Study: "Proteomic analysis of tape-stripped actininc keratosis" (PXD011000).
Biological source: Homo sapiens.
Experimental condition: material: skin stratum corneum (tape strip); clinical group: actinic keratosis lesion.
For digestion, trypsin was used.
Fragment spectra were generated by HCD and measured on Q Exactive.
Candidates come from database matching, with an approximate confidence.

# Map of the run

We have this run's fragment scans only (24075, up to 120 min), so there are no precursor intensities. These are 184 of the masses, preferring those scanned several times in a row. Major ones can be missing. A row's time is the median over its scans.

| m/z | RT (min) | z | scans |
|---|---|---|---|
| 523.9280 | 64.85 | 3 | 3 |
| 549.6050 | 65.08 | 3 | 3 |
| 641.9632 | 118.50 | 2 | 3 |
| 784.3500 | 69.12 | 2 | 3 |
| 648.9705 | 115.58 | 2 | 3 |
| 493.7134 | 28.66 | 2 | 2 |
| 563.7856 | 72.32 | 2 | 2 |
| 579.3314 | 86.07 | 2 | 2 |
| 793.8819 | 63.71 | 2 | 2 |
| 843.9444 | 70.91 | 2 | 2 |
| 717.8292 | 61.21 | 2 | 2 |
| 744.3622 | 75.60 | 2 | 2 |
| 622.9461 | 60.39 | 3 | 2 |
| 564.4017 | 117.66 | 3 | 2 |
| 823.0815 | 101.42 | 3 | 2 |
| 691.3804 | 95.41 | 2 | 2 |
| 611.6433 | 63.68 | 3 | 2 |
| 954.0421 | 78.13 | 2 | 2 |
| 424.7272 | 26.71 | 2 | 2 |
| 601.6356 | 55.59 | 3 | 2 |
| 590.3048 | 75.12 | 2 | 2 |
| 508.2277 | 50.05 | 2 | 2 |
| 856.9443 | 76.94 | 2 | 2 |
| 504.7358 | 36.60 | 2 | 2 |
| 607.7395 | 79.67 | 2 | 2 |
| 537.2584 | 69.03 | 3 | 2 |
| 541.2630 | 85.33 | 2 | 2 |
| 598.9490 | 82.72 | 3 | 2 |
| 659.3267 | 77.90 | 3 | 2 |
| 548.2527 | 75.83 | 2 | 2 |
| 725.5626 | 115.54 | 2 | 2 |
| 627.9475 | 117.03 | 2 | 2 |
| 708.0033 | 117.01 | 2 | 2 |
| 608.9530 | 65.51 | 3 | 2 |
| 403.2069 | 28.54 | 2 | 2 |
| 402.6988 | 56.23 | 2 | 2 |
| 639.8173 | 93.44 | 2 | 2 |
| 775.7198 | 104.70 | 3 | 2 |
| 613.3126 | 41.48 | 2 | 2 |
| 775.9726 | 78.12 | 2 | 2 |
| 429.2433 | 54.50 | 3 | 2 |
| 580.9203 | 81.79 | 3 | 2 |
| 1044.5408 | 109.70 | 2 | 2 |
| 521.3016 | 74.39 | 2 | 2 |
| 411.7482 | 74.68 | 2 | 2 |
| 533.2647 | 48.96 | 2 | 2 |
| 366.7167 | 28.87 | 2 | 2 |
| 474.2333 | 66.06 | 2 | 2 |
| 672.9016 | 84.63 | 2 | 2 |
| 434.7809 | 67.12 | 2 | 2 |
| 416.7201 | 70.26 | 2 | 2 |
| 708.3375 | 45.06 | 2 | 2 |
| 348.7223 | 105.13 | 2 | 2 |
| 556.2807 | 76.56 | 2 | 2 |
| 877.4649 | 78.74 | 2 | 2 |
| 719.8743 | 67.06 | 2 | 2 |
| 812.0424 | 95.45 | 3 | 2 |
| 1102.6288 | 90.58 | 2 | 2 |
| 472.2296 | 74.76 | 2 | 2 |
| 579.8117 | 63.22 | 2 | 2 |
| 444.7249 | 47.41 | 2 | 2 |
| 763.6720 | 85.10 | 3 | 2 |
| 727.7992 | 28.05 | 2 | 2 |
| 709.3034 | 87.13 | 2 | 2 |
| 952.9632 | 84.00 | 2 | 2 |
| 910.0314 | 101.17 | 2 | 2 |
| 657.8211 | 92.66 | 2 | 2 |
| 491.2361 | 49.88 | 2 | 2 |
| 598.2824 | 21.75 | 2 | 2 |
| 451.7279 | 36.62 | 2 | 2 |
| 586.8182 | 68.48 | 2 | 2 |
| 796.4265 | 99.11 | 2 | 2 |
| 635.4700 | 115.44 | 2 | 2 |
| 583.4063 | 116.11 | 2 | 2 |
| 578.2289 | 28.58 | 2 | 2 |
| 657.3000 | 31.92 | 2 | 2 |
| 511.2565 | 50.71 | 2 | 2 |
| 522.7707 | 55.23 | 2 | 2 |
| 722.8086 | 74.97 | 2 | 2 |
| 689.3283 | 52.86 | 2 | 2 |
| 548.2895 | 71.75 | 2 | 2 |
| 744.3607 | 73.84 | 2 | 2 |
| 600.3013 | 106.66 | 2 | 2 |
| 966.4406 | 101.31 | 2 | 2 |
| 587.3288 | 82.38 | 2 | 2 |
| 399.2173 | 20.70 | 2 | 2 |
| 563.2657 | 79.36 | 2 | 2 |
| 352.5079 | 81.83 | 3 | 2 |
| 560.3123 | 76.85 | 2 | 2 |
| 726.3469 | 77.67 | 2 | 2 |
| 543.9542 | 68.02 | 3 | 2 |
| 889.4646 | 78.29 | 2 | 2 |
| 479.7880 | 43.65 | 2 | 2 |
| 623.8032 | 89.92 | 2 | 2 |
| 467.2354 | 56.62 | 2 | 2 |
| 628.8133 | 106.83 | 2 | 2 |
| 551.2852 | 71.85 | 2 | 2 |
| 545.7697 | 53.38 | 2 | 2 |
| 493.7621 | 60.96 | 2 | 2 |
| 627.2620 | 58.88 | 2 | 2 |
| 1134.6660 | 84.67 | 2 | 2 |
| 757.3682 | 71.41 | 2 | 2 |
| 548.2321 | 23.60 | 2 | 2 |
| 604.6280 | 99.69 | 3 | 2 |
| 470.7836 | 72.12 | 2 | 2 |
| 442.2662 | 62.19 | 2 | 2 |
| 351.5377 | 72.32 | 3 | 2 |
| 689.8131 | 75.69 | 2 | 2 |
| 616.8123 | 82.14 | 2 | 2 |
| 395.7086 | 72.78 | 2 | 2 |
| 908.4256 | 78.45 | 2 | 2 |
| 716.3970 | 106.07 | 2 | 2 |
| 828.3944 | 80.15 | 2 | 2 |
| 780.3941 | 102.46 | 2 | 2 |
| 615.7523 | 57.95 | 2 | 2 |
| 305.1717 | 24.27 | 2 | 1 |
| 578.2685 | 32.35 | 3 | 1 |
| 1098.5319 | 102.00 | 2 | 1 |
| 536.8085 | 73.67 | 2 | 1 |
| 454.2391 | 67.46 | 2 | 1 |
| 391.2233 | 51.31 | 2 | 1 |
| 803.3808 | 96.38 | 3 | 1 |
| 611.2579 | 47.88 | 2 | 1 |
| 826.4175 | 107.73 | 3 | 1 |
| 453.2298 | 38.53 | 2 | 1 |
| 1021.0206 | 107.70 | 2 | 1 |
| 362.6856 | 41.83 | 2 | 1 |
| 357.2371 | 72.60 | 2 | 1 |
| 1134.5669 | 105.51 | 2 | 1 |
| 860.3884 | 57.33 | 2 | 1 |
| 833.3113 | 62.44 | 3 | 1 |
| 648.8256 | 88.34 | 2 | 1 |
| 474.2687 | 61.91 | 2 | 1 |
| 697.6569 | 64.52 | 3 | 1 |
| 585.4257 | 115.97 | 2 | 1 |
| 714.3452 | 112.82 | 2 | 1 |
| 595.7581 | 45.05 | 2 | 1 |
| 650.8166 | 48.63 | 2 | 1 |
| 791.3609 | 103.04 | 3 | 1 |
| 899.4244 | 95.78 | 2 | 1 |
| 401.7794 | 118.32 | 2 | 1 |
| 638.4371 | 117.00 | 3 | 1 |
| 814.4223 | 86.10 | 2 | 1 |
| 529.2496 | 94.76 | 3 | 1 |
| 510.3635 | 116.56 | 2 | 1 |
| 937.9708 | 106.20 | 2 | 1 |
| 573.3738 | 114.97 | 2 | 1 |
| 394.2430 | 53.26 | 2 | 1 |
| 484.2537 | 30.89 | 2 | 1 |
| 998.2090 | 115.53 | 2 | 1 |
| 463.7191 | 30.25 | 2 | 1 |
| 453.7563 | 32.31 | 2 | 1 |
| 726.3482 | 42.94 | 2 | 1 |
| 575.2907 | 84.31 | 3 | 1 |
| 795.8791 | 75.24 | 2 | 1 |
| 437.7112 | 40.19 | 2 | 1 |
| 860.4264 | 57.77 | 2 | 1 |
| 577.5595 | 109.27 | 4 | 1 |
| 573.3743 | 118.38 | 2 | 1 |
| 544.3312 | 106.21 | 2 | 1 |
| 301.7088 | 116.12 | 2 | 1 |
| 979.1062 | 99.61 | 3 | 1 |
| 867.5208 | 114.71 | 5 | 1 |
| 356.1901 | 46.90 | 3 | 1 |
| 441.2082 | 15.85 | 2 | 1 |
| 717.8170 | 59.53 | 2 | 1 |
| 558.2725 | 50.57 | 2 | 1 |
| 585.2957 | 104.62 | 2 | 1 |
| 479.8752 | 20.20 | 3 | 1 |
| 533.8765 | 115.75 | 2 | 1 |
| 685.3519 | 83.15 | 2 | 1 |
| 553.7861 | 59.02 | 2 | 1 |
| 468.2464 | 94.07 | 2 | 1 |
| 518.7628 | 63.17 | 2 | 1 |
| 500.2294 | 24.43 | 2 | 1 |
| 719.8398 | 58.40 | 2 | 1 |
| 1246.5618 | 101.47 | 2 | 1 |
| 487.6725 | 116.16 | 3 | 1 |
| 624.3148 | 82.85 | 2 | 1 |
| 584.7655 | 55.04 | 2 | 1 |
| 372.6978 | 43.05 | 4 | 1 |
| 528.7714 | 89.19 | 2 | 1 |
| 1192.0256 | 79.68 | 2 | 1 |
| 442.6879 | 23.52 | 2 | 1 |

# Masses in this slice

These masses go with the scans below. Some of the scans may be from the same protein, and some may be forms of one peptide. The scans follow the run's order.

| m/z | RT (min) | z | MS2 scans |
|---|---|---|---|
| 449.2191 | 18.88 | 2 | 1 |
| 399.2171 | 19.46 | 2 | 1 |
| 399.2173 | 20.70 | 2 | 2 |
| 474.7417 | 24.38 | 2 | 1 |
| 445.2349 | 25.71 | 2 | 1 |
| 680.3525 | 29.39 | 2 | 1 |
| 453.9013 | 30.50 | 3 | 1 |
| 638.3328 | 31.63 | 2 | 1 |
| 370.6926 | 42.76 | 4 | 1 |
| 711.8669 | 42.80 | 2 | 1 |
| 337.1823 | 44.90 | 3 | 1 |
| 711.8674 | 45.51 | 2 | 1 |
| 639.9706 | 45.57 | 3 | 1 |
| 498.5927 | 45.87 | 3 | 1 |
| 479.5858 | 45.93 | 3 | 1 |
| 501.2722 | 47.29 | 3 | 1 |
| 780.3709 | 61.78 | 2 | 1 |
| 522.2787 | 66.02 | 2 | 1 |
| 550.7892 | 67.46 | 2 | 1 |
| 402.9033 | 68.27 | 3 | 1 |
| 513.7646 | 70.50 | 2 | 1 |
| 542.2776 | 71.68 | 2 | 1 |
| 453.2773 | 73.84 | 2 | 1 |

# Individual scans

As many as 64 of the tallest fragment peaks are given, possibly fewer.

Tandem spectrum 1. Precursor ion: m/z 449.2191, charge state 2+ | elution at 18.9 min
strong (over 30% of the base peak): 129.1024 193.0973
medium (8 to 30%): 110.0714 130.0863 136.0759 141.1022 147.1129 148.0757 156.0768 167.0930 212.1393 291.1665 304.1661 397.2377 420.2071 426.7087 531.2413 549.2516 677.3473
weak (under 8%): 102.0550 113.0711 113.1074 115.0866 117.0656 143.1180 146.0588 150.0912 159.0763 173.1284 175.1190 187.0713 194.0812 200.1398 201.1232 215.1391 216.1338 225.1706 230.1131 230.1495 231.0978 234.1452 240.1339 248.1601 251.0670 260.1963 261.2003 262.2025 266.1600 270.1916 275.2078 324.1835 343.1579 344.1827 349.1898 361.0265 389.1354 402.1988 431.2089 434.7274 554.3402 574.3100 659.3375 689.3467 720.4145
Annotated peaks: a1 193.0973; y1-H2O 129.1024; y5 549.2516; y6 677.3473; y1 147.1129; y1-NH3 130.0863; Imm-Y 136.0759; y5-H2O 531.2413; y3 291.1665; y4 420.2071; y2 234.1452; b2 349.1898; Imm-E 102.0550; y2-H2O 216.1338; EG-CO internal 159.0763; y6-H2O 659.3375; y4-H2O 402.1988; EG internal 187.0713
First choice: (cam)-YKEEGSK
Reliability: 90%
Alternatives: none in contention
From: Dipeptidyl peptidase 1 (CTSC, P53634)

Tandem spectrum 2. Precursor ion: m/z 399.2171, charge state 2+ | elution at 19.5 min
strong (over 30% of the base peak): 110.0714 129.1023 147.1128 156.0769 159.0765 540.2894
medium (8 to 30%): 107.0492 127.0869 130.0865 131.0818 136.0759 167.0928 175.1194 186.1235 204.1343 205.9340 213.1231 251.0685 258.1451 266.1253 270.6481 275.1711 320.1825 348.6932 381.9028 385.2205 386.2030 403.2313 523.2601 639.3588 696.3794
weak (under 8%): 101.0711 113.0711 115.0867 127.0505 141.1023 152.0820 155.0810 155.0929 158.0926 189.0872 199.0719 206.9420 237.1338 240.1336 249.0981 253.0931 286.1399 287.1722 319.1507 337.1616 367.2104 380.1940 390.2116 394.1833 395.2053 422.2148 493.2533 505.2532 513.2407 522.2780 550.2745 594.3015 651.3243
Annotated peaks: Imm-H 110.0714; y1-H2O 129.1023; y5 540.2894; b2 159.0765; y1 147.1128; HQ internal 266.1253; y1-NH3 130.0865; y2 204.1343; y5++ 270.6481; y7++ 348.6932; y4-NH3 386.2030; a2 131.0818; y7 696.3794; y4 403.2313; y3 275.1711; b3 258.1451; y6 639.3588; y4-H2O 385.2205; y2-H2O 186.1235; y6++ 320.1825; b5 523.2601; b4 395.2053; a4 367.2104; Imm-Q 101.0711; b6 594.3015; b7 651.3243; precursor-H2O++ 390.2116; VH internal 237.1338; HQA internal 337.1616; b5-H2O 505.2532; HQAG internal 394.1833; GVHQ internal 422.2148; b3-H2O 240.1336
First choice: TGVHQAGK
Reliability: 99%
Alternatives: none in contention
From: Suprabasin (SBSN, Q6UWP8)

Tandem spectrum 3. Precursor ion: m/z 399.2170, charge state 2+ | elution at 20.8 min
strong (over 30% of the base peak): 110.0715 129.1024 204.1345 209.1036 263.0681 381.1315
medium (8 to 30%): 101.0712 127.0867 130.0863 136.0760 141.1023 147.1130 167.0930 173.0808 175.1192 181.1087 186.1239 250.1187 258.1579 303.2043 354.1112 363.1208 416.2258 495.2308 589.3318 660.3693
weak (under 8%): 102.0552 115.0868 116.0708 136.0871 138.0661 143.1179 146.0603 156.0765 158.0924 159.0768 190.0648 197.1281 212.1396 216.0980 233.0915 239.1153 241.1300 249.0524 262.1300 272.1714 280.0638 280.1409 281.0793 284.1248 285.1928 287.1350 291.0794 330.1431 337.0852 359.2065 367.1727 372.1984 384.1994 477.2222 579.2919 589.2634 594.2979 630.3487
Annotated peaks: Imm-H 110.0715; y1-H2O 129.1024; b2 209.1036; y2 204.1345; y1 147.1130; a2 181.1087; y2-H2O 186.1239; y1-NH3 130.0863; b5 495.2308; y7 660.3693; Imm-Q 101.0712; y6 589.3318; y3 303.2043; b5-H2O 477.2222; b3-H2O 262.1300; b3 280.1409; y3-H2O 285.1928; b4 367.1727; ASQ internal 287.1350; b6 594.2979; b5-H2O++ 239.1153
First choice: HAASQVGK
Reliability: 99%
Alternatives: none in contention
From: Suprabasin (SBSN, Q6UWP8)

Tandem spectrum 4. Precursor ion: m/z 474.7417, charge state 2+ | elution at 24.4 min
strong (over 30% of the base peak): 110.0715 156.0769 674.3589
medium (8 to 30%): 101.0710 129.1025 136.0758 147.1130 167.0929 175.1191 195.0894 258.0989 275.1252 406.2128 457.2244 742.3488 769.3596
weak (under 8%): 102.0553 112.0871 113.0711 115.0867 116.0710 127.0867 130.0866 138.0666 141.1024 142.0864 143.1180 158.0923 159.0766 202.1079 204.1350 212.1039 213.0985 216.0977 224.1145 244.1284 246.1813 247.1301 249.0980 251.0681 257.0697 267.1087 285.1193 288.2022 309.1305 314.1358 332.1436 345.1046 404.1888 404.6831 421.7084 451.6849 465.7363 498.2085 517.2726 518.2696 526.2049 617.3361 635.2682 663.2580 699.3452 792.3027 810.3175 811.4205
Annotated peaks: Imm-H 110.0715; y7 674.3589; HG-CO internal 167.0929; b2 275.1252; y8++ 406.2128; y1 175.1191; HG internal 195.0894; Imm-Q 101.0710; y8 811.4205; y5 518.2696; a2 247.1301; y1-NH3 158.0923; y6 617.3361; GVS internal 244.1284; precursor-H2O++ 465.7363; b3-H2O 314.1358; Imm-R-NH3 112.0871; b3 332.1436; SQ internal 216.0977
First choice: HHGVSQAGR
Reliability: 99%
Alternatives: none in contention
From: Suprabasin (SBSN, Q6UWP8)

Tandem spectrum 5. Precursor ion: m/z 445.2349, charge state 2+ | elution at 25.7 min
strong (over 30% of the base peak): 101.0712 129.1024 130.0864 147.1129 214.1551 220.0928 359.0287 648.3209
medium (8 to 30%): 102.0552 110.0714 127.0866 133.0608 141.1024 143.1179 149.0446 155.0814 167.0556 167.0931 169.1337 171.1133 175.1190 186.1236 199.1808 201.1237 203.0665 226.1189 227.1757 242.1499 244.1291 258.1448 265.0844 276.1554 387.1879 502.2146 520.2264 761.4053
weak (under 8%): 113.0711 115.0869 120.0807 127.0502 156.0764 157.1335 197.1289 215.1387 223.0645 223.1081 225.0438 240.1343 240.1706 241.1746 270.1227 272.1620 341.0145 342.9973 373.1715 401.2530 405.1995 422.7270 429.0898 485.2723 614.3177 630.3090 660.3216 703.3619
Annotated peaks: y1-H2O 129.1024; a2 214.1551; a1 101.0712; y1 147.1129; y5 648.3209; y1-NH3 130.0864; y4 520.2264; y6 761.4053; y2-H2O 258.1448; y2 276.1554; b2 242.1499; KD internal 244.1291; Imm-E 102.0552; y3-H2O 387.1879; y4-H2O 502.2146; b4 485.2723; b5 614.3177; y5-H2O 630.3090; y3 405.1995; KDE internal 373.1715
First choice: (cam)-ALKDEEK
Reliability: 85%
Alternatives: none in contention
From: Isoform 2 of Tropomyosin alpha-3 chain (TPM3, P06753-2) (or a close relative)

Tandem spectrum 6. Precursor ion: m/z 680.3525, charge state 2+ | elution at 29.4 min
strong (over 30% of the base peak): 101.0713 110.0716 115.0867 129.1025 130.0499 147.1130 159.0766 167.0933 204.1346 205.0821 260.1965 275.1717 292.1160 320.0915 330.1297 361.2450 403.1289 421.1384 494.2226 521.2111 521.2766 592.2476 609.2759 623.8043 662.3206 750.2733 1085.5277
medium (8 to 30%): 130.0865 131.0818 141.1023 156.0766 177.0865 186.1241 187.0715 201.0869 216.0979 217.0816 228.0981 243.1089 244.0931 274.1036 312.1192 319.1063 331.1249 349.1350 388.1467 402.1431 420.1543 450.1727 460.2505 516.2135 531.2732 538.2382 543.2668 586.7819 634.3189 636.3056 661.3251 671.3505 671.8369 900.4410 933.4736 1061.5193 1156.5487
Annotated peaks: y1-H2O 129.1025; y2 204.1346; y1 147.1130; Imm-H 110.0716; y3 275.1717; Imm-Q 101.0713; b11 1085.5277; y13++ 623.8043; y1-NH3 130.0865; y2-H2O 186.1241; y9 933.4736; precursor-H2O++ 671.3505; y5 460.2505; b11++ 543.2668; precursor-NH3++ 671.8369; y12-NH3++ 586.7819; b12 1156.5487; b9 900.4410; y11 1061.5193; GQG internal 243.1089; y11++ 531.2732
First choice: LGQGAHH(cam)AAGQAGK
Reliability: 20%
Alternatives: LGQGAH(cam)HAAGQAGK (20%)
From: Suprabasin (SBSN, Q6UWP8), if the peptide is right

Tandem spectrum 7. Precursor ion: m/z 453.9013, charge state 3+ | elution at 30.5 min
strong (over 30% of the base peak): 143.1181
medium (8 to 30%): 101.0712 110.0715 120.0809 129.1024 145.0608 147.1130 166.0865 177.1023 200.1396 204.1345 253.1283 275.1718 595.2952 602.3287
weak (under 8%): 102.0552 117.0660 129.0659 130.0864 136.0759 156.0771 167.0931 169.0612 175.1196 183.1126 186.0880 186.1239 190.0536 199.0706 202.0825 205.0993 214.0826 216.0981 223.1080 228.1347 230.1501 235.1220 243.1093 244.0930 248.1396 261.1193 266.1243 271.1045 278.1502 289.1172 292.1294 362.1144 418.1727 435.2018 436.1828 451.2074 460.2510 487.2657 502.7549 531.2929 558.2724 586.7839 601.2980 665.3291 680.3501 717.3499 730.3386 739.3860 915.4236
Annotated peaks: a1 143.1181; Imm-H 110.0715; y1-H2O 129.1024; y13++ 595.2952; y2 204.1345; a2 200.1396; y1 147.1130; y3 275.1718; y7 602.3287; Imm-Q 101.0712; y8 739.3860; y1-NH3 130.0864; b2 228.1347; y11++ 502.7549; y12-NH3++ 558.2724; y6 531.2929; y2-H2O 186.1239; precursor++ 680.3501; GQ internal 186.0880; GQG internal 243.1093; y5 460.2510; GAH internal 266.1243; y13-NH3++ 586.7839; GA internal 129.0659
First choice: (cam)-LGQGAHHAAGQAGK
Reliability: 85%
Alternatives: none in contention
From: Suprabasin (SBSN, Q6UWP8)

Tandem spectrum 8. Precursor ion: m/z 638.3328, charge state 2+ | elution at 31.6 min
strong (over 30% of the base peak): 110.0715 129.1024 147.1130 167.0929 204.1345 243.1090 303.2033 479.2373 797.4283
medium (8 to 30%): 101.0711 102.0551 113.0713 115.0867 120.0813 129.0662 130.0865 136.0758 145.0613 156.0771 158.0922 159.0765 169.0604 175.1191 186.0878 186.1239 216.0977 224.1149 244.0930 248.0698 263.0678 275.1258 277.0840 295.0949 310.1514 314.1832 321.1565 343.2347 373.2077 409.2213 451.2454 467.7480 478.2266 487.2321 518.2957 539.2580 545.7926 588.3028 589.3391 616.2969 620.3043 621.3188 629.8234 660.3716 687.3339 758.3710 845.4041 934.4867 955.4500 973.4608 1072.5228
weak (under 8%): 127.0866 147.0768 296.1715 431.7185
Against scan 3, the neutral mass is about 478.23 Da heavier. Shared peaks include scan 3's y1, y2, y3 and y7. Moved by the same mass: scan 3's b2 to 687.3339 (b7 here), b3 to 758.3710 (b8 here), b4 to 845.4041 (b9 here), b5 to 973.4608 (b10 here), b6 to 1072.5228 (b11 here).
Annotated peaks: y2 204.1345; Imm-H 110.0715; y1-H2O 129.1024; y1 147.1130; y3 303.2033; b3 243.1090; y8 797.4283; b5 479.2373; b2 186.0878; y1-NH3 130.0865; y2-H2O 186.1239; SQ internal 216.0977; y7 660.3716; b10 973.4608; Imm-Q 101.0711; y9++ 467.7480; y9 934.4867; b11 1072.5228; b8 758.3710; b10++ 487.2321; b6 616.2969; b7 687.3339; b2-NH3 169.0604; HH internal 275.1258; y5 518.2957; a2 158.0922; AS internal 159.0765; a5 451.2454; b10-H2O++ 478.2266; y11++ 545.7926; precursor-NH3++ 629.8234; b10-H2O 955.4500; a6 588.3028; b9 845.4041
First choice: GQGVHHAASQVGK
Reliability: 99%
Alternatives: none in contention
From: Suprabasin (SBSN, Q6UWP8)

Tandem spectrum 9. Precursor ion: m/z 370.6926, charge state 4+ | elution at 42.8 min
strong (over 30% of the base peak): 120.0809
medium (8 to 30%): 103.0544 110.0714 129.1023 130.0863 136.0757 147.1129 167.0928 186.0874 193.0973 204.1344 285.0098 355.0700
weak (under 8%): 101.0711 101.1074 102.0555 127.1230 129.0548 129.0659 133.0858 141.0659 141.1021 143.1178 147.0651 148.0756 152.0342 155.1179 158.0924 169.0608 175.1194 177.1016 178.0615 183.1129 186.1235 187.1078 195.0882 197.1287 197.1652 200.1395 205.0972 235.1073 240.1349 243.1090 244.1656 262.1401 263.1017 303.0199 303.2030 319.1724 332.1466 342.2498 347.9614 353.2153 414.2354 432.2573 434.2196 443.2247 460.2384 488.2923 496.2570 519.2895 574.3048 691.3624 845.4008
Annotated peaks: Imm-F 120.0809; y1-H2O 129.1023; y2 204.1344; y1 147.1129; y1-NH3 130.0863; Imm-H 110.0714; GQ internal 186.0874; Imm-Q 101.0711; AG internal 129.0659; y3 303.2030; y2-H2O 186.1235; y11++ 574.3048; b2 205.0972; HH(cam) internal 332.1466; a2 177.1016; y2-NH3 187.1078; GQG internal 243.1090; GQ-CO internal 158.0924; y9++ 496.2570; y4-NH3 414.2354; Imm-K 101.1074
First choice: FGQGVHH(cam)TAGQVGK
Reliability: 35%
Alternatives: FGQGVH(cam)HTAGQVGK (35%)
From: Suprabasin (SBSN, Q6UWP8), if the peptide is right

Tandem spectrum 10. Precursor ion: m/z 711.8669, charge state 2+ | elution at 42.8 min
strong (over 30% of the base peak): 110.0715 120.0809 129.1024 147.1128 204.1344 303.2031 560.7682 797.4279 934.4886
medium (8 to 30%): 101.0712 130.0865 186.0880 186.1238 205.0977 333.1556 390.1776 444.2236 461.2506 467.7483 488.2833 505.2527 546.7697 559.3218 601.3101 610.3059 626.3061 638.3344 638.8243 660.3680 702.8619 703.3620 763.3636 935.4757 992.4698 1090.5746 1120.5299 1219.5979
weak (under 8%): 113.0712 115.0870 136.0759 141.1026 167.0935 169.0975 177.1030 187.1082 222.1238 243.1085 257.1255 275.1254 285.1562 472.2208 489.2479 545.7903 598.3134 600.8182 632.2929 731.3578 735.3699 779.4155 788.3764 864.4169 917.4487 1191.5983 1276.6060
Annotated peaks: y2 204.1344; y1-H2O 129.1024; y3 303.2031; Imm-F 120.0809; Imm-H 110.0715; y8 797.4279; b11++ 560.7682; y1 147.1128; y9 934.4886; b11 1120.5299; Imm-Q 101.0712; y2-H2O 186.1238; b6 626.3061; y7 660.3680; precursor-H2O++ isotope 703.3620; y1-NH3 130.0865; precursor-H2O++ 702.8619; b12 1219.5979; b7 763.3636; y5 488.2833; GQ internal 186.0880; a5 461.2506; y6 559.3218; b3 333.1556; b4 390.1776; y12-NH3++ 601.3101; b2 205.0977; y11 1090.5746; y13++ 638.3344; b12++ 610.3059; y9++ 467.7483; b10 992.4698; b8 864.4169; a6 598.3134; y11++ 545.7903; HH internal 275.1254; y2-NH3 187.1082; a7 735.3699; y8-H2O 779.4155; GQG internal 243.1085; b5-NH3 472.2208; a2 177.1030; a12 1191.5983; AGQ internal 257.1255; QGV internal 285.1562; b5 489.2479; y12-H2O++ 600.8182
First choice: FGQGVHHTAGQVGK
Reliability: 99%
Alternatives: none in contention
From: Suprabasin (SBSN, Q6UWP8)

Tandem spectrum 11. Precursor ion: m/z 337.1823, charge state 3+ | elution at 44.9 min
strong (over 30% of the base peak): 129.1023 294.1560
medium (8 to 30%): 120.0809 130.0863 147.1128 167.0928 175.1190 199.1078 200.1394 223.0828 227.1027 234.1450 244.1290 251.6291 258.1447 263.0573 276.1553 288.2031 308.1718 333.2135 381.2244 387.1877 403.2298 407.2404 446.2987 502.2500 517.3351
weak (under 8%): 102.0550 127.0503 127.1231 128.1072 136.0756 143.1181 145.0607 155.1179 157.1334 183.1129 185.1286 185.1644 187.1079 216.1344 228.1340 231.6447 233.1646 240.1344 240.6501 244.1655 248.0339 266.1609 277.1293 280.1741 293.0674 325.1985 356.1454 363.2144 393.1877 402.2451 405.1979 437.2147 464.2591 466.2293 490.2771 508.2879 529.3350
Annotated peaks: a1 129.1023; b2 294.1560; y1 147.1128; y3-H2O 387.1877; y2-H2O 258.1447; y1-NH3 130.0863; b3 407.2404; TP internal 199.1078; y4 502.2500; y2 276.1553; PE internal 227.1027; y4++ 251.6291; b4 508.2879; PEE internal 356.1454; y3 405.1979; a2 266.1609; b4-H2O 490.2771; Imm-E 102.0550
First choice: (cam)-VHLTPEEK
Reliability: 50%
Alternatives: VH(cam)LTPEEK (20%)
From: Hemoglobin subunit beta (HBB, P68871) (or a close relative), if the peptide is right

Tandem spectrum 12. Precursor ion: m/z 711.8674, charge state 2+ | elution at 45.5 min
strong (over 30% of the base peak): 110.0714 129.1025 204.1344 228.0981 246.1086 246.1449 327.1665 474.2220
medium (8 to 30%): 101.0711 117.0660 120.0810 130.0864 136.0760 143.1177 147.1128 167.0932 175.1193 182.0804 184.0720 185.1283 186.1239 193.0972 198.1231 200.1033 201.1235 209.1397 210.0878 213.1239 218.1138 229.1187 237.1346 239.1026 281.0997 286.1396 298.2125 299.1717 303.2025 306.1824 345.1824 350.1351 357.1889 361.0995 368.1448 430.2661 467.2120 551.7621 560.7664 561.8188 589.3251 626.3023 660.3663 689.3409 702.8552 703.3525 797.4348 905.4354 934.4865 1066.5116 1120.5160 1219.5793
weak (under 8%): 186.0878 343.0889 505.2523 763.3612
Relative to scan 8, this peptide measures about 147.07 Da heavier. Shared peaks include that scan's y1, y2, y3, y7, y8 and y9. Shifted by that mass, divided by the ion's charge: scan 8's b5 to 626.3023 (b6 here), b6 to 763.3612 (b7 here), b8 to 905.4354 (b9 here), b10 to 1120.5160 (b11 here), b10++ to 560.7664 (b11++ here).
Annotated peaks: y2 204.1344; y1-H2O 129.1025; Imm-H 110.0714; y3 303.2025; Imm-F 120.0810; Imm-Q 101.0711; y1 147.1128; y2-H2O 186.1239; y9 934.4865; b11++ 560.7664; y8 797.4348; y1-NH3 130.0864; b11-H2O++ 551.7621; b6 626.3023; precursor-NH3++ 703.3525; y7 660.3663; b12 1219.5793; y6 589.3251; b11 1120.5160; b9 905.4354; precursor-H2O++ 702.8552; b7 763.3612
First choice: FGQGVHHAASQVGK
Reliability: 98%
Alternatives: none in contention
From: Suprabasin (SBSN, Q6UWP8)

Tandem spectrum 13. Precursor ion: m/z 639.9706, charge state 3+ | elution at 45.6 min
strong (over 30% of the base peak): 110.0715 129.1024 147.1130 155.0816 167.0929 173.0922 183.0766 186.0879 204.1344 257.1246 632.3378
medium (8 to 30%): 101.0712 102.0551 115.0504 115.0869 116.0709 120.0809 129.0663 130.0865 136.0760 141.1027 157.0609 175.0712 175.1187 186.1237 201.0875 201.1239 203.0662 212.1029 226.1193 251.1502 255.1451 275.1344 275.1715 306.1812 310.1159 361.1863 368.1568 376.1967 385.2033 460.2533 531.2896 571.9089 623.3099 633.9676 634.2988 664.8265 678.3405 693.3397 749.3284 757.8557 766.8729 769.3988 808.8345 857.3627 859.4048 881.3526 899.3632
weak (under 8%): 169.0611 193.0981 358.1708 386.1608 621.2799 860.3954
Annotated peaks: Imm-H 110.0715; a2 173.0922; y1-H2O 129.1024; AGQ internal 257.1246; GQ internal 186.0879; y2 204.1344; b2-H2O 183.0766; y7 632.3378; y1 147.1130; Imm-Q 101.0712; y1-NH3 130.0865; y8 769.3988; precursor-NH3+++ 634.2988; y3 275.1715; y14++ 766.8729; y6 531.2896; a1 102.0551; y13++ 693.3397; y8++ 385.2033; b4-H2O 368.1568; b2 201.0875; precursor-H2O+++ 633.9676; y2-H2O 186.1237; Imm-F 120.0809; y5 460.2533; b14-H2O++ 749.3284; AG internal 129.0663; H(cam)D internal 310.1159; y16++ 859.4048; IH internal 251.1502; y8-H2O++ 376.1967; b8-H2O 881.3526; b8 899.3632; y12++ 664.8265; TAGQ internal 358.1708
First choice: EAGQFGH(cam)DIHHTAGQAGK
Reliability: 60%
Alternatives: EAGQFGHD(cam)IHHTAGQAGK (5%); EAGQFGHDIH(cam)HTAGQAGK (5%)
From: Suprabasin (SBSN, Q6UWP8), if the peptide is right

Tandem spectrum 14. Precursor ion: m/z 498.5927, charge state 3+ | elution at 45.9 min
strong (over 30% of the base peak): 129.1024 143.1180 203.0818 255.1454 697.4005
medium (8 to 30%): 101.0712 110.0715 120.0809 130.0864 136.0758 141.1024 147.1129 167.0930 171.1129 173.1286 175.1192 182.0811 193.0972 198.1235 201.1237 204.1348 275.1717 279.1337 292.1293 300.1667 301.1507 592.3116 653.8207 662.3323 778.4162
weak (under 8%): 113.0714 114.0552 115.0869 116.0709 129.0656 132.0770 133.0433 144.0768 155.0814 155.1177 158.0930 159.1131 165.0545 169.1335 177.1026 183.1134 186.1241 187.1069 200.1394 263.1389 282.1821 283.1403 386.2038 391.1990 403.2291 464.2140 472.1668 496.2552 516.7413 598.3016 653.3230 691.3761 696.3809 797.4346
Compared with scan 2, this peptide measures about 696.34 Da heavier. Recurring here: scan 2's y1, y2, y3, y4 and y7.
Annotated peaks: a2 143.1180; y1-H2O 129.1024; Imm-H 110.0715; Imm-Q 101.0712; b2 171.1129; y12-NH3++ 653.8207; y2 204.1348; y3 275.1717; Imm-F 120.0809; y1 147.1129; y1-NH3 130.0864; y12++ 662.3323; y2-H2O 186.1241; y11++ 598.3016; y8 797.4346; y2-NH3 187.1069; y12-H2O++ 653.3230; y4 403.2291; y4-NH3 386.2038; y9++ 496.2552; y7 696.3809
First choice: AVQGFH(cam)TGVHQAGK
Reliability: 85%
Alternatives: none in contention
From: Suprabasin (SBSN, Q6UWP8)

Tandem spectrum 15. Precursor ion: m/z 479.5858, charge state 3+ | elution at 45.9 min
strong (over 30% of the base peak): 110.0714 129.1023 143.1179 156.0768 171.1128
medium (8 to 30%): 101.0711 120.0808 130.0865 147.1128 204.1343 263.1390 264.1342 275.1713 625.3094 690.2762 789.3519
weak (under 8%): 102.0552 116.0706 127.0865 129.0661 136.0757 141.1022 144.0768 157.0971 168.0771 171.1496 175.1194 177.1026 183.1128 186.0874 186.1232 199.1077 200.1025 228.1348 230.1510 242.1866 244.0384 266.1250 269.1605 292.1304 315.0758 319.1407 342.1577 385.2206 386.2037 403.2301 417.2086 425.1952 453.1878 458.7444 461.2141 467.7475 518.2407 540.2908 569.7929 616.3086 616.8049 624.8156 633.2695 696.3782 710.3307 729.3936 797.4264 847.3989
Compared with scan 14, the neutral mass is about 57.02 Da lighter. Shared peaks include that scan's b2, y1, y2, y3, y4, y7 and y8. Moved by the same mass, divided by the ion's charge: that scan's y9++ to 467.7475, y11++ to 569.7929.
Annotated peaks: a2 143.1179; Imm-H 110.0714; y1-H2O 129.1023; b2 171.1128; Imm-Q 101.0711; y12-NH3++ 625.3094; y2 204.1343; y1-NH3 130.0865; y1 147.1128; Imm-F 120.0808; y3 275.1713; y8 797.4264; y12-H2O++ 624.8156; y5 540.2908; y7 696.3782; y9++ 467.7475; y11++ 569.7929; y2-H2O 186.1232; y4 403.2301; y4-NH3 386.2037; QG internal 186.0874; QA internal 200.1025; HQ internal 266.1250; GV internal 157.0971; VQ internal 228.1348; y9-H2O++ 458.7444; GFH internal 342.1577; AG internal 129.0661; y4-H2O 385.2206
First choice: AVQGFHTGVHQAGK
Reliability: 99%
Alternatives: none in contention
From: Suprabasin (SBSN, Q6UWP8)

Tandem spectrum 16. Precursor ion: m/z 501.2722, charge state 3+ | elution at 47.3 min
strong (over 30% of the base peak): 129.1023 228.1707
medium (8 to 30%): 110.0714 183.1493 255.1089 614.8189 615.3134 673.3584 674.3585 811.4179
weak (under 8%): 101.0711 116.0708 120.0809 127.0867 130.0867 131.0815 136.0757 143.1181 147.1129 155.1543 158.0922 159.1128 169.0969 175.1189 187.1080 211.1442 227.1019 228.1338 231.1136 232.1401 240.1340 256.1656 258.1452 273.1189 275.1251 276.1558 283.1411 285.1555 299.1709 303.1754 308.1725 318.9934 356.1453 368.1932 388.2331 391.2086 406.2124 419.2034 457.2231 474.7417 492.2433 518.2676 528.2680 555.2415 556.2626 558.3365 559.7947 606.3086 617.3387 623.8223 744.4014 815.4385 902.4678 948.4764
Against scan 4, this peptide measures about 553.33 Da heavier. Shared peaks include that scan's y1, y5, y6, y7, y8 and y8++.
Annotated peaks: a1 129.1023; a2 228.1707; y12-NH3++ 615.3134; y7 674.3585; Imm-H 110.0714; y8 811.4179; y12-H2O++ 614.8189; y13++ 673.3584; b2 256.1656; y11++ 559.7947; y5 518.2676; y8++ 406.2124; y12++ 623.8223; y1 175.1189; y9++ 474.7417; y9 948.4764; GLH internal 308.1725; VQG internal 285.1555; Imm-Q 101.0711; y1-NH3 158.0922; y6 617.3387; VS-CO internal 159.1128; HH internal 275.1251; VS internal 187.1080; QGL internal 299.1709; y2 232.1401; VQ internal 228.1338; VS-H2O internal 169.0969; y3 303.1754
First choice: (cam)-VVQGLHHGVSQAGR
Reliability: 85%
Alternatives: none in contention
From: Suprabasin (SBSN, Q6UWP8)

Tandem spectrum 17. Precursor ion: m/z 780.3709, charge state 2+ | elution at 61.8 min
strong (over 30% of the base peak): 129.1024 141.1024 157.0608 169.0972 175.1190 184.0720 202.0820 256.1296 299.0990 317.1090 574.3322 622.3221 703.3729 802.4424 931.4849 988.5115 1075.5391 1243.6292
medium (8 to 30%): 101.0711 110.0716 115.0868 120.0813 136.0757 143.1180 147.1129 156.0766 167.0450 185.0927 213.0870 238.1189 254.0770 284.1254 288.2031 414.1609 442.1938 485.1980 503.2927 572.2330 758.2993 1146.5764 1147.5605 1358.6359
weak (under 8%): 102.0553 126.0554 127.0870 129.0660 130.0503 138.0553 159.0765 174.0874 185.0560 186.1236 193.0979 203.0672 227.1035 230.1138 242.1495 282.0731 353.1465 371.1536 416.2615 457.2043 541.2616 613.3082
Annotated peaks: y10 1075.5391; y9 988.5115; y12 1243.6292; b2-H2O 184.0720; b3 317.1090; b3-H2O 299.0990; y6 703.3729; y7 802.4424; PA internal 169.0972; y5 574.3322; PA-CO internal 141.1024; y12++ 622.3221; b2 202.0820; y1 175.1190; PAS internal 256.1296; y8 931.4849; DPA internal 284.1254; y4 503.2927; y11 1146.5764; b5 485.1980; PASGE internal 442.1938; DP internal 213.0870; b4 414.1609; b8 758.2993; DP-CO internal 185.0927; Imm-Q 101.0711; PAS-H2O internal 238.1189; b6 572.2330; y2 288.2031; AS internal 159.0765; PASGEV internal 541.2616; a5 457.2043; a2 174.0874; y3 416.2615; SDPA internal 371.1536; SD-H2O internal 185.0560; y12-H2O++ 613.3082; Imm-E 102.0553; SD internal 203.0672; QL internal 242.1495
First choice: (cam)-GSDPASGEVEASQLR
Reliability: 75%
Alternatives: none in contention
From: Transmembrane protein 40 (TMEM40, Q8WWA1), if the peptide is right

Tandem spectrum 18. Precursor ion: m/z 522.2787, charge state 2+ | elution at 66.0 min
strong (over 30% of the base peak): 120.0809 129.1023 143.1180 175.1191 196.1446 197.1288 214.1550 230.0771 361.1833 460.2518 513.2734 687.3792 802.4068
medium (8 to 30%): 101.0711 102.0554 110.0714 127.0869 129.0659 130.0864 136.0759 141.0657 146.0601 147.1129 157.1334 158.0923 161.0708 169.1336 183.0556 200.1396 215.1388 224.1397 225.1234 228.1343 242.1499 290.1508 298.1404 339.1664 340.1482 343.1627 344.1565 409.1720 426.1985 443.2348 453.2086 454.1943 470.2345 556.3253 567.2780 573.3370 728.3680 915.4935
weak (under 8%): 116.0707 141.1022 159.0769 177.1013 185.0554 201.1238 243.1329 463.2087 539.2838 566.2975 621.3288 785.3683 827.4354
Annotated peaks: y4 460.2518; y3 361.1833; y7 802.4068; a2 214.1550; y1 175.1191; precursor-H2O++ 513.2734; DN internal 230.0771; y6 687.3792; a1 101.0711; b2-NH3 225.1234; y5 573.3370; b2-H2O 224.1397; b5-NH3 567.2780; b4-NH3 454.1943; b3-H2O 339.1664; b3-NH3 340.1482; y1-NH3 158.0923; b2 242.1499; Imm-E 102.0554; LDN internal 343.1627; NI-CO internal 200.1396; b4-H2O 453.2086; y3-NH3 344.1565; y8 915.4935; NI internal 228.1343; b5-H2O 566.2975
First choice: QLDNIVGER
Reliability: 99%
Alternatives: none in contention
From: Keratin, type II cytoskeletal 6B (KRT6B, P04259) (or a close relative)

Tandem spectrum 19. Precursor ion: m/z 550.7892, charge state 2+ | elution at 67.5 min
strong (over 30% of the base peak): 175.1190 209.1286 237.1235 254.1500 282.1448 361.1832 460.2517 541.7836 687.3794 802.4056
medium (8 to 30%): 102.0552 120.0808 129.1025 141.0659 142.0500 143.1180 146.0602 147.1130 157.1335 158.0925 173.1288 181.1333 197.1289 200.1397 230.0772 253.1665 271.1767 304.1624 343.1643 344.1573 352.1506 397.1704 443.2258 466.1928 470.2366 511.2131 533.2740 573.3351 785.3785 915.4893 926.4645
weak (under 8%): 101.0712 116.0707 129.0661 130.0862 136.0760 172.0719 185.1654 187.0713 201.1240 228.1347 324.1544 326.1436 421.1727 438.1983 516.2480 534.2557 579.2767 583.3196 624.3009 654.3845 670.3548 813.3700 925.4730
Compared with scan 18, the neutral mass is about 57.02 Da heavier. Recurring here: scan 18's y1, y3, y4, y5, y6, y7 and y8.
Annotated peaks: y4 460.2517; y3 361.1832; y7 802.4056; y1 175.1190; y6 687.3794; precursor-H2O++ 541.7836; b2-NH3 282.1448; a1 158.0925; a2 271.1767; y5 573.3351; b3-NH3 397.1704; y7-NH3 785.3785; y8 915.4893; y3-NH3 344.1573; b4-NH3 511.2131; DN internal 230.0772; b8 926.4645; y4-NH3 443.2258; NI-CO internal 200.1397; LDN internal 343.1643; y2 304.1624; Imm-E 102.0552; y6-NH3 670.3548; b5-NH3 624.3009; Imm-Q 101.0712; GE internal 187.0713; NI internal 228.1347
First choice: (cam)-QLDNIVGER
Reliability: 80%
Alternatives: none in contention
From: Keratin, type II cytoskeletal 6B (KRT6B, P04259) (or a close relative), if the peptide is right

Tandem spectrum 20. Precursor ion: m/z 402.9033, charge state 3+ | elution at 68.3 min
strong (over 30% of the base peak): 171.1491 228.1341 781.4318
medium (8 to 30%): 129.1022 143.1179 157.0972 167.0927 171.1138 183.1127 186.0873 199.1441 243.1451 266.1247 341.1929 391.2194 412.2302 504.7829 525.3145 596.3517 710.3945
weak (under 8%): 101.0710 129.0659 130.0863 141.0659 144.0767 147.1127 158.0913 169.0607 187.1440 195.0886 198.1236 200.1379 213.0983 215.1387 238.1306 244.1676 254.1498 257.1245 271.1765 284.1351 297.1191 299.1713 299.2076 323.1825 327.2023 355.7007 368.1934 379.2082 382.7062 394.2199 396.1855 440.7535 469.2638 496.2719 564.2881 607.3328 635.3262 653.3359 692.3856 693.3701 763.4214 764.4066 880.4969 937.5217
Annotated peaks: a2 171.1491; VAG internal 228.1341; y7 781.4318; b2 199.1441; y2 341.1929; y1-H2O 129.1022; y6 710.3945; y3 412.2302; y5 596.3517; y4 525.3145; VA-CO internal 143.1179; VA internal 171.1138; y10++ 504.7829; AH(cam) internal 266.1247; y7++ 391.2194; AN internal 186.0873; GV internal 157.0972; NAL internal 299.1713; y9++ 469.2638; y2-H2O 323.1825; y7-NH3 764.4066; AG internal 129.0659; a4 299.2076; ANA internal 257.1245; y6-NH3 693.3701; y9 937.5217; y1 147.1127; y8++ 440.7535; y6++ 355.7007; b4 327.2023; y1-NH3 130.0863; AG-CO internal 101.0710; LAH(cam) internal 379.2082; AN-CO internal 158.0913; AH(cam)-CO internal 238.1306; y3-H2O 394.2199; y10-NH3++ 496.2719; y8 880.4969; y7-NH3++ 382.7062
First choice: VVAGVANALAH(cam)K
Reliability: 90%
Alternatives: none in contention
From: Hemoglobin subunit beta (HBB, P68871) (or a close relative)

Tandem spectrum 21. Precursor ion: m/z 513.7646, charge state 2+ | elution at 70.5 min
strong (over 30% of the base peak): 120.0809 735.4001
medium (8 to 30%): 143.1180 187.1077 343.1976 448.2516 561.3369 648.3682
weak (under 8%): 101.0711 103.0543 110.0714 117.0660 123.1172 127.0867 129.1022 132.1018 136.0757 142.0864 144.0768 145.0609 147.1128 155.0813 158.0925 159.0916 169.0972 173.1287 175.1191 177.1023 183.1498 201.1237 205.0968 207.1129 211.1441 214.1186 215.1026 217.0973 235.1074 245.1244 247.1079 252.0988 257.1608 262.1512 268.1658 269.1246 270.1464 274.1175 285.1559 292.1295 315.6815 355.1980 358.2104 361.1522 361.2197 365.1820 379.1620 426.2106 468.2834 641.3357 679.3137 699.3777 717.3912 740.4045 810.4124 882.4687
Annotated peaks: Imm-F 120.0809; y7 735.4001; SV internal 187.1077; y4 448.2516; y6 648.3682; y5 561.3369; b3 292.1295; y1 175.1191; b2 145.0609; FS-CO internal 207.1129; FS internal 235.1074; y2 262.1512; GF-CO internal 177.1023; y2-NH3 245.1244; a2 117.0660; y3 361.2197; y8 882.4687; b4-H2O 361.1522; SI-CO internal 173.1287; FS-H2O internal 217.0973; y7-H2O 717.3912; SV-H2O internal 169.0972; SI internal 201.1237; b3-H2O 274.1175; b4 379.1620; y6-H2O++ 315.6815; y1-NH3 158.0925; GF internal 205.0968
First choice: SGFSSISVSR
Reliability: 99%
Alternatives: none in contention
From: Keratin, type II cytoskeletal 6B (KRT6B, P04259) (or a close relative)

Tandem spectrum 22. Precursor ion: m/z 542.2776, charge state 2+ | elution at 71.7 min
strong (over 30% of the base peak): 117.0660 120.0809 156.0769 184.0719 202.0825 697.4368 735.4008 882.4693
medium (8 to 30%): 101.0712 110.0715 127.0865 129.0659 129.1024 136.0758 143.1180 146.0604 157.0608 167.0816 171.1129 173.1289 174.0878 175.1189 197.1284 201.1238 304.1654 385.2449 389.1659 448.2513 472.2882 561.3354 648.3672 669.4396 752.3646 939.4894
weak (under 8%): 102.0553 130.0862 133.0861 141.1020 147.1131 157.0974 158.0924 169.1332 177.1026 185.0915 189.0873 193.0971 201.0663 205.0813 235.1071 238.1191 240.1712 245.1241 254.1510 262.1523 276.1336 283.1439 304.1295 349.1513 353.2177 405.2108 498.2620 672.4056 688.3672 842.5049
Relative to scan 21, this peptide measures about 57.03 Da heavier. Recurring here: scan 21's y1, y2, y4, y5, y6, y7 and y8. Moved by the same mass: that scan's b2 to 202.0825, b3 to 349.1513.
Annotated peaks: Imm-F 120.0809; b2 202.0825; y7 735.4008; b2-H2O 184.0719; a1 117.0660; y8 882.4693; y6 648.3672; y4 448.2513; y1 175.1189; y9 939.4894; y5 561.3354; a2 174.0878; SI-CO internal 173.1289; SI internal 201.1238; y2 262.1523; b3 349.1513; y1-NH3 158.0924; FS internal 235.1071; y2-NH3 245.1241
First choice: (cam)-SGFSSISVSR
Reliability: 90%
Alternatives: none in contention
From: Keratin, type II cytoskeletal 6B (KRT6B, P04259) (or a close relative)

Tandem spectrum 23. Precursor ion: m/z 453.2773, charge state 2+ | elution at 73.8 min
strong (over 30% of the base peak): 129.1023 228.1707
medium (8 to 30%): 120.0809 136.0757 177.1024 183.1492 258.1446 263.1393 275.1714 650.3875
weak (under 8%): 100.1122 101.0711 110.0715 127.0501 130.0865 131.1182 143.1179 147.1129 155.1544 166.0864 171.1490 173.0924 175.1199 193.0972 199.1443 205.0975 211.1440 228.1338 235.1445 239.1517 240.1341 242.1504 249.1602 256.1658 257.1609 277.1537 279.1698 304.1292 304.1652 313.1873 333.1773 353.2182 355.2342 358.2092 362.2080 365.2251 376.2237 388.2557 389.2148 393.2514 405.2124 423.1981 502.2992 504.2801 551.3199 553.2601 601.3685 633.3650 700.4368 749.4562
Annotated peaks: a1 129.1023; a2 228.1707; y5 650.3875; y2-NH3 258.1446; VY internal 263.1393; y2 275.1714; Imm-Y 136.0757; y3 388.2557; b2 256.1658; y4 551.3199; y6 749.4562; y1 147.1129; y2-H2O 257.1609; LQ internal 242.1504; VY-CO internal 235.1445; y1-NH3 130.0865; Imm-Q 101.0711; VVY internal 362.2080; b3 355.2342; VV internal 199.1443; VV-CO internal 171.1490; VYL internal 376.2237; YL internal 277.1537; YL-CO internal 249.1602; YLQ internal 405.2124; VYLQ internal 504.2801; y5-NH3 633.3650
First choice: (cam)-VVVYLQK
Reliability: 85%
Alternatives: none in contention
From: Dipeptidyl peptidase 1 (CTSC, P53634)

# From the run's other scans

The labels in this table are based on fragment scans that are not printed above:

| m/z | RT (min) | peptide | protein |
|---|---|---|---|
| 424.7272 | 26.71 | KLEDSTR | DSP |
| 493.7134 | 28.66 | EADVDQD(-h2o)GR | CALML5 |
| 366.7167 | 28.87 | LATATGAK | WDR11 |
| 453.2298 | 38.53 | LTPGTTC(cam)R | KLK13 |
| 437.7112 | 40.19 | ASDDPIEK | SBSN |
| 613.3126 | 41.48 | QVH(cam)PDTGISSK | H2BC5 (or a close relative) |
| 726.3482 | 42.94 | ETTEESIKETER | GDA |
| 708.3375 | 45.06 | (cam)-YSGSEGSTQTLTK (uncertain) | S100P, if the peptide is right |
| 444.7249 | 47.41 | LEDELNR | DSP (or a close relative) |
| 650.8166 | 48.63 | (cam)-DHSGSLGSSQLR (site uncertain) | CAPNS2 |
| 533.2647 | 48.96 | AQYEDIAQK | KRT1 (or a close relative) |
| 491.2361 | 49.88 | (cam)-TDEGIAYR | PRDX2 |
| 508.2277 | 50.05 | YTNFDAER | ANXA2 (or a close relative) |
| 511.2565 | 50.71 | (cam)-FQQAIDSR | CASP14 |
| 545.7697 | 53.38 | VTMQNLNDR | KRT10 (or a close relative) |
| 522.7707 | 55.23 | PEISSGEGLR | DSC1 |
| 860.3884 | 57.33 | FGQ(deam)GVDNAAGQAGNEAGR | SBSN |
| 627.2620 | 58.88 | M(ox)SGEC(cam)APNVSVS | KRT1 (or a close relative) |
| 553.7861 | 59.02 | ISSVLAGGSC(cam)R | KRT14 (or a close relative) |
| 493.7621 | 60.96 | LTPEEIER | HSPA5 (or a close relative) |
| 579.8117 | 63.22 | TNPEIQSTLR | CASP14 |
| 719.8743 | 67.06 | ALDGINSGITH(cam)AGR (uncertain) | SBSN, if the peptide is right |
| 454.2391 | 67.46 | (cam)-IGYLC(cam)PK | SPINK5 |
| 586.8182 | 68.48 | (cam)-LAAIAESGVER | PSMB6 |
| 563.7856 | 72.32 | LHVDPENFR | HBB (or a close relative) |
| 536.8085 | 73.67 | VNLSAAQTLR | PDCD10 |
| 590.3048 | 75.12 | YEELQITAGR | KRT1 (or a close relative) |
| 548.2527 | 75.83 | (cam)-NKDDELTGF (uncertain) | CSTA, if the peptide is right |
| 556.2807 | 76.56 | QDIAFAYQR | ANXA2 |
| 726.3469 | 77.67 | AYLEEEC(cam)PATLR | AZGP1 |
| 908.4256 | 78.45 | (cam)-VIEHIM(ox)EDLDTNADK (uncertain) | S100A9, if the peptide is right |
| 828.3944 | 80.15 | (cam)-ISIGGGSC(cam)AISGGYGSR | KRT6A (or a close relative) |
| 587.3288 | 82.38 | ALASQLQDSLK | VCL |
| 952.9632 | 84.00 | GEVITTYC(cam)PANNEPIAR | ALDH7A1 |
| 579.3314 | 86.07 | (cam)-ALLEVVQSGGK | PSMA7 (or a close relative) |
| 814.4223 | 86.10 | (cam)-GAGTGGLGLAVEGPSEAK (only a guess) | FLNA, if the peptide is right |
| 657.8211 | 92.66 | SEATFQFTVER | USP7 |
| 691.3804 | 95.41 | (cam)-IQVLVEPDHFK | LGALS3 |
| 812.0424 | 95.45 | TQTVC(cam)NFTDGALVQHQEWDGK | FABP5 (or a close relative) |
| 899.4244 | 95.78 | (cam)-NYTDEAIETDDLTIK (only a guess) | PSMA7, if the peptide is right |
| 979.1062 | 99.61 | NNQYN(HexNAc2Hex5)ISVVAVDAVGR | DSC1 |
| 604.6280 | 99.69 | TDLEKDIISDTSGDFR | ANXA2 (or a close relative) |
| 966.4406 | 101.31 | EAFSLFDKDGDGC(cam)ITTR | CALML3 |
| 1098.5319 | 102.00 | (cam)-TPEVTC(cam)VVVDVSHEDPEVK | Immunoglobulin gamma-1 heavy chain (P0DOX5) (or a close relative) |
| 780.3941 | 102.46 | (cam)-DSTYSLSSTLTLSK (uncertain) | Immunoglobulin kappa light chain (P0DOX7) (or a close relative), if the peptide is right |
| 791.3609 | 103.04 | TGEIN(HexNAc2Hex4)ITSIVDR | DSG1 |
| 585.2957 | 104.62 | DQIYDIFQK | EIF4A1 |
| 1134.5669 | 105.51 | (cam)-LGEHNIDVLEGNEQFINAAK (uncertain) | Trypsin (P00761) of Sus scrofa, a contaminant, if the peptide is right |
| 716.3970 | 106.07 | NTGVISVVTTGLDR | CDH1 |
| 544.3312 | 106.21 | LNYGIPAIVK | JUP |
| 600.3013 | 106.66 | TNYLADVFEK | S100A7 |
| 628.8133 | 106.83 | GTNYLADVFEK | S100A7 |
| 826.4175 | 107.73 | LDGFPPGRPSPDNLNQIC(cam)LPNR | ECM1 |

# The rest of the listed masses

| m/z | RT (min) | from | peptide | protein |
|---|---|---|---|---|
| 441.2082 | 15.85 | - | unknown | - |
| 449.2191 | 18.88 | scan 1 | (cam)-YKEEGSK | CTSC |
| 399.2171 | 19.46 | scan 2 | TGVHQAGK | SBSN |
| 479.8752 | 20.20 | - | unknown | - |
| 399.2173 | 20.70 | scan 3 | HAASQVGK | SBSN |
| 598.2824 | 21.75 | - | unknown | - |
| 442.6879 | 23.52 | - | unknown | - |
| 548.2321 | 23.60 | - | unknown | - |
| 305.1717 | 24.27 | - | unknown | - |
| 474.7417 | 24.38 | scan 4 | HHGVSQAGR | SBSN |
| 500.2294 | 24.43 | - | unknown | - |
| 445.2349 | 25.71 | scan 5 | (cam)-ALKDEEK | TPM3 (or a close relative) |
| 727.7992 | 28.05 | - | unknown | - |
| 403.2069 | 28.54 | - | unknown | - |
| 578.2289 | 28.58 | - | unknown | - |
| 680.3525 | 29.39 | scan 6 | LGQGAHH(cam)AAGQAGK (only a guess) | SBSN, if the peptide is right |
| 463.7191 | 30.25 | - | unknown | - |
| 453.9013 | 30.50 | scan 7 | (cam)-LGQGAHHAAGQAGK | SBSN |
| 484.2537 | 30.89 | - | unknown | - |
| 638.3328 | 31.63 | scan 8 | GQGVHHAASQVGK | SBSN |
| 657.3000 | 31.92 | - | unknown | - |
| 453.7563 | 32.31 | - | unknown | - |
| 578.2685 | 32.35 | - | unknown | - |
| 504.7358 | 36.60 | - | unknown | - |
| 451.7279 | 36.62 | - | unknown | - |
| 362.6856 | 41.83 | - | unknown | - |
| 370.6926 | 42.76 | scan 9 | FGQGVHH(cam)TAGQVGK (only a guess) | SBSN, if the peptide is right |
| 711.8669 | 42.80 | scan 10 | FGQGVHHTAGQVGK | SBSN |
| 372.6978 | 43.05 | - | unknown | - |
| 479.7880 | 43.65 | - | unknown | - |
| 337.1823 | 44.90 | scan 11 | (cam)-VHLTPEEK (uncertain) | HBB (or a close relative), if the peptide is right |
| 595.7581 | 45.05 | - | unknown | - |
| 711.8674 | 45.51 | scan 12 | FGQGVHHAASQVGK | SBSN |
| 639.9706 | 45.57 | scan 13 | EAGQFGH(cam)DIHHTAGQAGK (uncertain) | SBSN, if the peptide is right |
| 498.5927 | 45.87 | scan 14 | AVQGFH(cam)TGVHQAGK | SBSN |
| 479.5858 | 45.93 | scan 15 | AVQGFHTGVHQAGK | SBSN |
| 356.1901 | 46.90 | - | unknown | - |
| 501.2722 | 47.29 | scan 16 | (cam)-VVQGLHHGVSQAGR | SBSN |
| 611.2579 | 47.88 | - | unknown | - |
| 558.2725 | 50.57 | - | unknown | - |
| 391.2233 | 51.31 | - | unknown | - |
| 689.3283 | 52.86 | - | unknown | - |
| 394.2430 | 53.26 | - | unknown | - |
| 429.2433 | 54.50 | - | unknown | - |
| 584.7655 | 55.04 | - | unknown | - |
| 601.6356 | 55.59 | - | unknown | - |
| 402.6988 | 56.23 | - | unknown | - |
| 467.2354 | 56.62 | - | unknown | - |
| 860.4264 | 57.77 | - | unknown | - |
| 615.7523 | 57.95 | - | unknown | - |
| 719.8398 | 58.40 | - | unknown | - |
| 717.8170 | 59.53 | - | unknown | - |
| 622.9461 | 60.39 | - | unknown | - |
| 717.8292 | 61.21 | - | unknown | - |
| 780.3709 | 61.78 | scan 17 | (cam)-GSDPASGEVEASQLR (uncertain) | TMEM40, if the peptide is right |
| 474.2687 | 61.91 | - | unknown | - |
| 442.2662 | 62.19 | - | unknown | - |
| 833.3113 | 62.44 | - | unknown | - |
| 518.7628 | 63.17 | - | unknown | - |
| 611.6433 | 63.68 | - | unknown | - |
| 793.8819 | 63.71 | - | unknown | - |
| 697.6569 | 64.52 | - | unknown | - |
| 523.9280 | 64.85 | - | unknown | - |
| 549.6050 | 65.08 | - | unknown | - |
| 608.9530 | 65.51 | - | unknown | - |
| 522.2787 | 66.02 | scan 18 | QLDNIVGER | KRT6B (or a close relative) |
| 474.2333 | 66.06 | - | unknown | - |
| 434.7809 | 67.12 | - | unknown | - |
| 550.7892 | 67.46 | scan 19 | (cam)-QLDNIVGER (uncertain) | KRT6B (or a close relative), if the peptide is right |
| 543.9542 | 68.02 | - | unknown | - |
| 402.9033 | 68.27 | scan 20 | VVAGVANALAH(cam)K | HBB (or a close relative) |
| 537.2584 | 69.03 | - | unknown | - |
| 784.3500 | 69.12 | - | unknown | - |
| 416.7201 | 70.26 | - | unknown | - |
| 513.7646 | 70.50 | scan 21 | SGFSSISVSR | KRT6B (or a close relative) |
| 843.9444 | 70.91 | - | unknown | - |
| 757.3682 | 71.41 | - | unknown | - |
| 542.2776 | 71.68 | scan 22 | (cam)-SGFSSISVSR | KRT6B (or a close relative) |
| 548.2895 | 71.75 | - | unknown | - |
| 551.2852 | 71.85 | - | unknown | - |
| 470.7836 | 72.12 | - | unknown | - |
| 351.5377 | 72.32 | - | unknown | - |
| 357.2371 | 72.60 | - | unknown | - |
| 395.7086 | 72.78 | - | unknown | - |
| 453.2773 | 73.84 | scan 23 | (cam)-VVVYLQK | CTSC |
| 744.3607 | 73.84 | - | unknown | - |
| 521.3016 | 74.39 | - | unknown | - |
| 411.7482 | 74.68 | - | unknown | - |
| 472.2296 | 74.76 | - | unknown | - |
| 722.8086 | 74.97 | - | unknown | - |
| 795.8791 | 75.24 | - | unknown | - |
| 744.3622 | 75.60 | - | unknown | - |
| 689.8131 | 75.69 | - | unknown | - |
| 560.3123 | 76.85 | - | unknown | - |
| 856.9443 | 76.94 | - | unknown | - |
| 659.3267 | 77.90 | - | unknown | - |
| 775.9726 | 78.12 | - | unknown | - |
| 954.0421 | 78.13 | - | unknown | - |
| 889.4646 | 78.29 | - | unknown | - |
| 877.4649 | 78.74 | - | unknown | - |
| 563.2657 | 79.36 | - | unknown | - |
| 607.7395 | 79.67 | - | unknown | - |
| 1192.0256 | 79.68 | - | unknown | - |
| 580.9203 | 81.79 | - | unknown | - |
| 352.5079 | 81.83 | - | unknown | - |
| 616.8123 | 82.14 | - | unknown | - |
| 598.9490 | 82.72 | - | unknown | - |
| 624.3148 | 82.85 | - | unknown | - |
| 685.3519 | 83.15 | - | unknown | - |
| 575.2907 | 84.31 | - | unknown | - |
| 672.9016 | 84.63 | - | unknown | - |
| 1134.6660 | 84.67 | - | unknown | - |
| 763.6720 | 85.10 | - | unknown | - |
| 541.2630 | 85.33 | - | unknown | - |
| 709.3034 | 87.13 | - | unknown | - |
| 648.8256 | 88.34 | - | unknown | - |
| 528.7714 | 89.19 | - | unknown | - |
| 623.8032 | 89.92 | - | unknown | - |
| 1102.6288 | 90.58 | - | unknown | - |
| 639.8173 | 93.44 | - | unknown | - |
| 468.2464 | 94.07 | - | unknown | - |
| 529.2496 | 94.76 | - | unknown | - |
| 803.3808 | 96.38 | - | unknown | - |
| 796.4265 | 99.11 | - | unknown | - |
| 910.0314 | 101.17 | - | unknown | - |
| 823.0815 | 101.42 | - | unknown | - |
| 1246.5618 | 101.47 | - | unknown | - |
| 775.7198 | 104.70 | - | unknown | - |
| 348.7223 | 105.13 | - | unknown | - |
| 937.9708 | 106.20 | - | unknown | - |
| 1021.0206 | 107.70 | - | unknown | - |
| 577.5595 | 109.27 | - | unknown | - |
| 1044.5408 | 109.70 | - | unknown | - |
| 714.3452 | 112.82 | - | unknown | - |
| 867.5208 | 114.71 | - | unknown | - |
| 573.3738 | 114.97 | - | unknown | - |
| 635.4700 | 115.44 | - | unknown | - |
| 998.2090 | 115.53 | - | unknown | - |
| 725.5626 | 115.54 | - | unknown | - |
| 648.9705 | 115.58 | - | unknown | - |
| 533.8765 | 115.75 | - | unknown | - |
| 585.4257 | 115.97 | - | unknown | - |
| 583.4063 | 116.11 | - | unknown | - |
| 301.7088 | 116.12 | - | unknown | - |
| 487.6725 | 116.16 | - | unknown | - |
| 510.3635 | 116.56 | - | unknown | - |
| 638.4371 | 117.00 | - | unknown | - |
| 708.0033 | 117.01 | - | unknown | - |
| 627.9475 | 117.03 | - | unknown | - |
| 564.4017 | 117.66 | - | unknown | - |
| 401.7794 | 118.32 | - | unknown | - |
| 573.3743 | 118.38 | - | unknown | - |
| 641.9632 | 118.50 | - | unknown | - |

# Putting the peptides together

- Scans 1 and 23: 2 peptides of Dipeptidyl peptidase 1 (CTSC, P53634). These scans cover residues 64-70 and 107-113 of its 463 residues.
- Scans 2, 3, 4, 7, 8, 10, 12, 14, 15 and 16: 9 peptides of Suprabasin (SBSN, Q6UWP8). These scans cover residues 278-291, 386-399, 404-417, 476-489 and 512-525 of its 590 residues. Scans 6, 9 and 13 may belong here too.
- Scans 18, 21 and 22: 2 peptides of Keratin, type II cytoskeletal 6B (KRT6B, P04259). These scans cover residues 31-40 and 224-232 of its 564 residues. 1 of the peptides could also come from a close relative. Scan 19 may belong here too.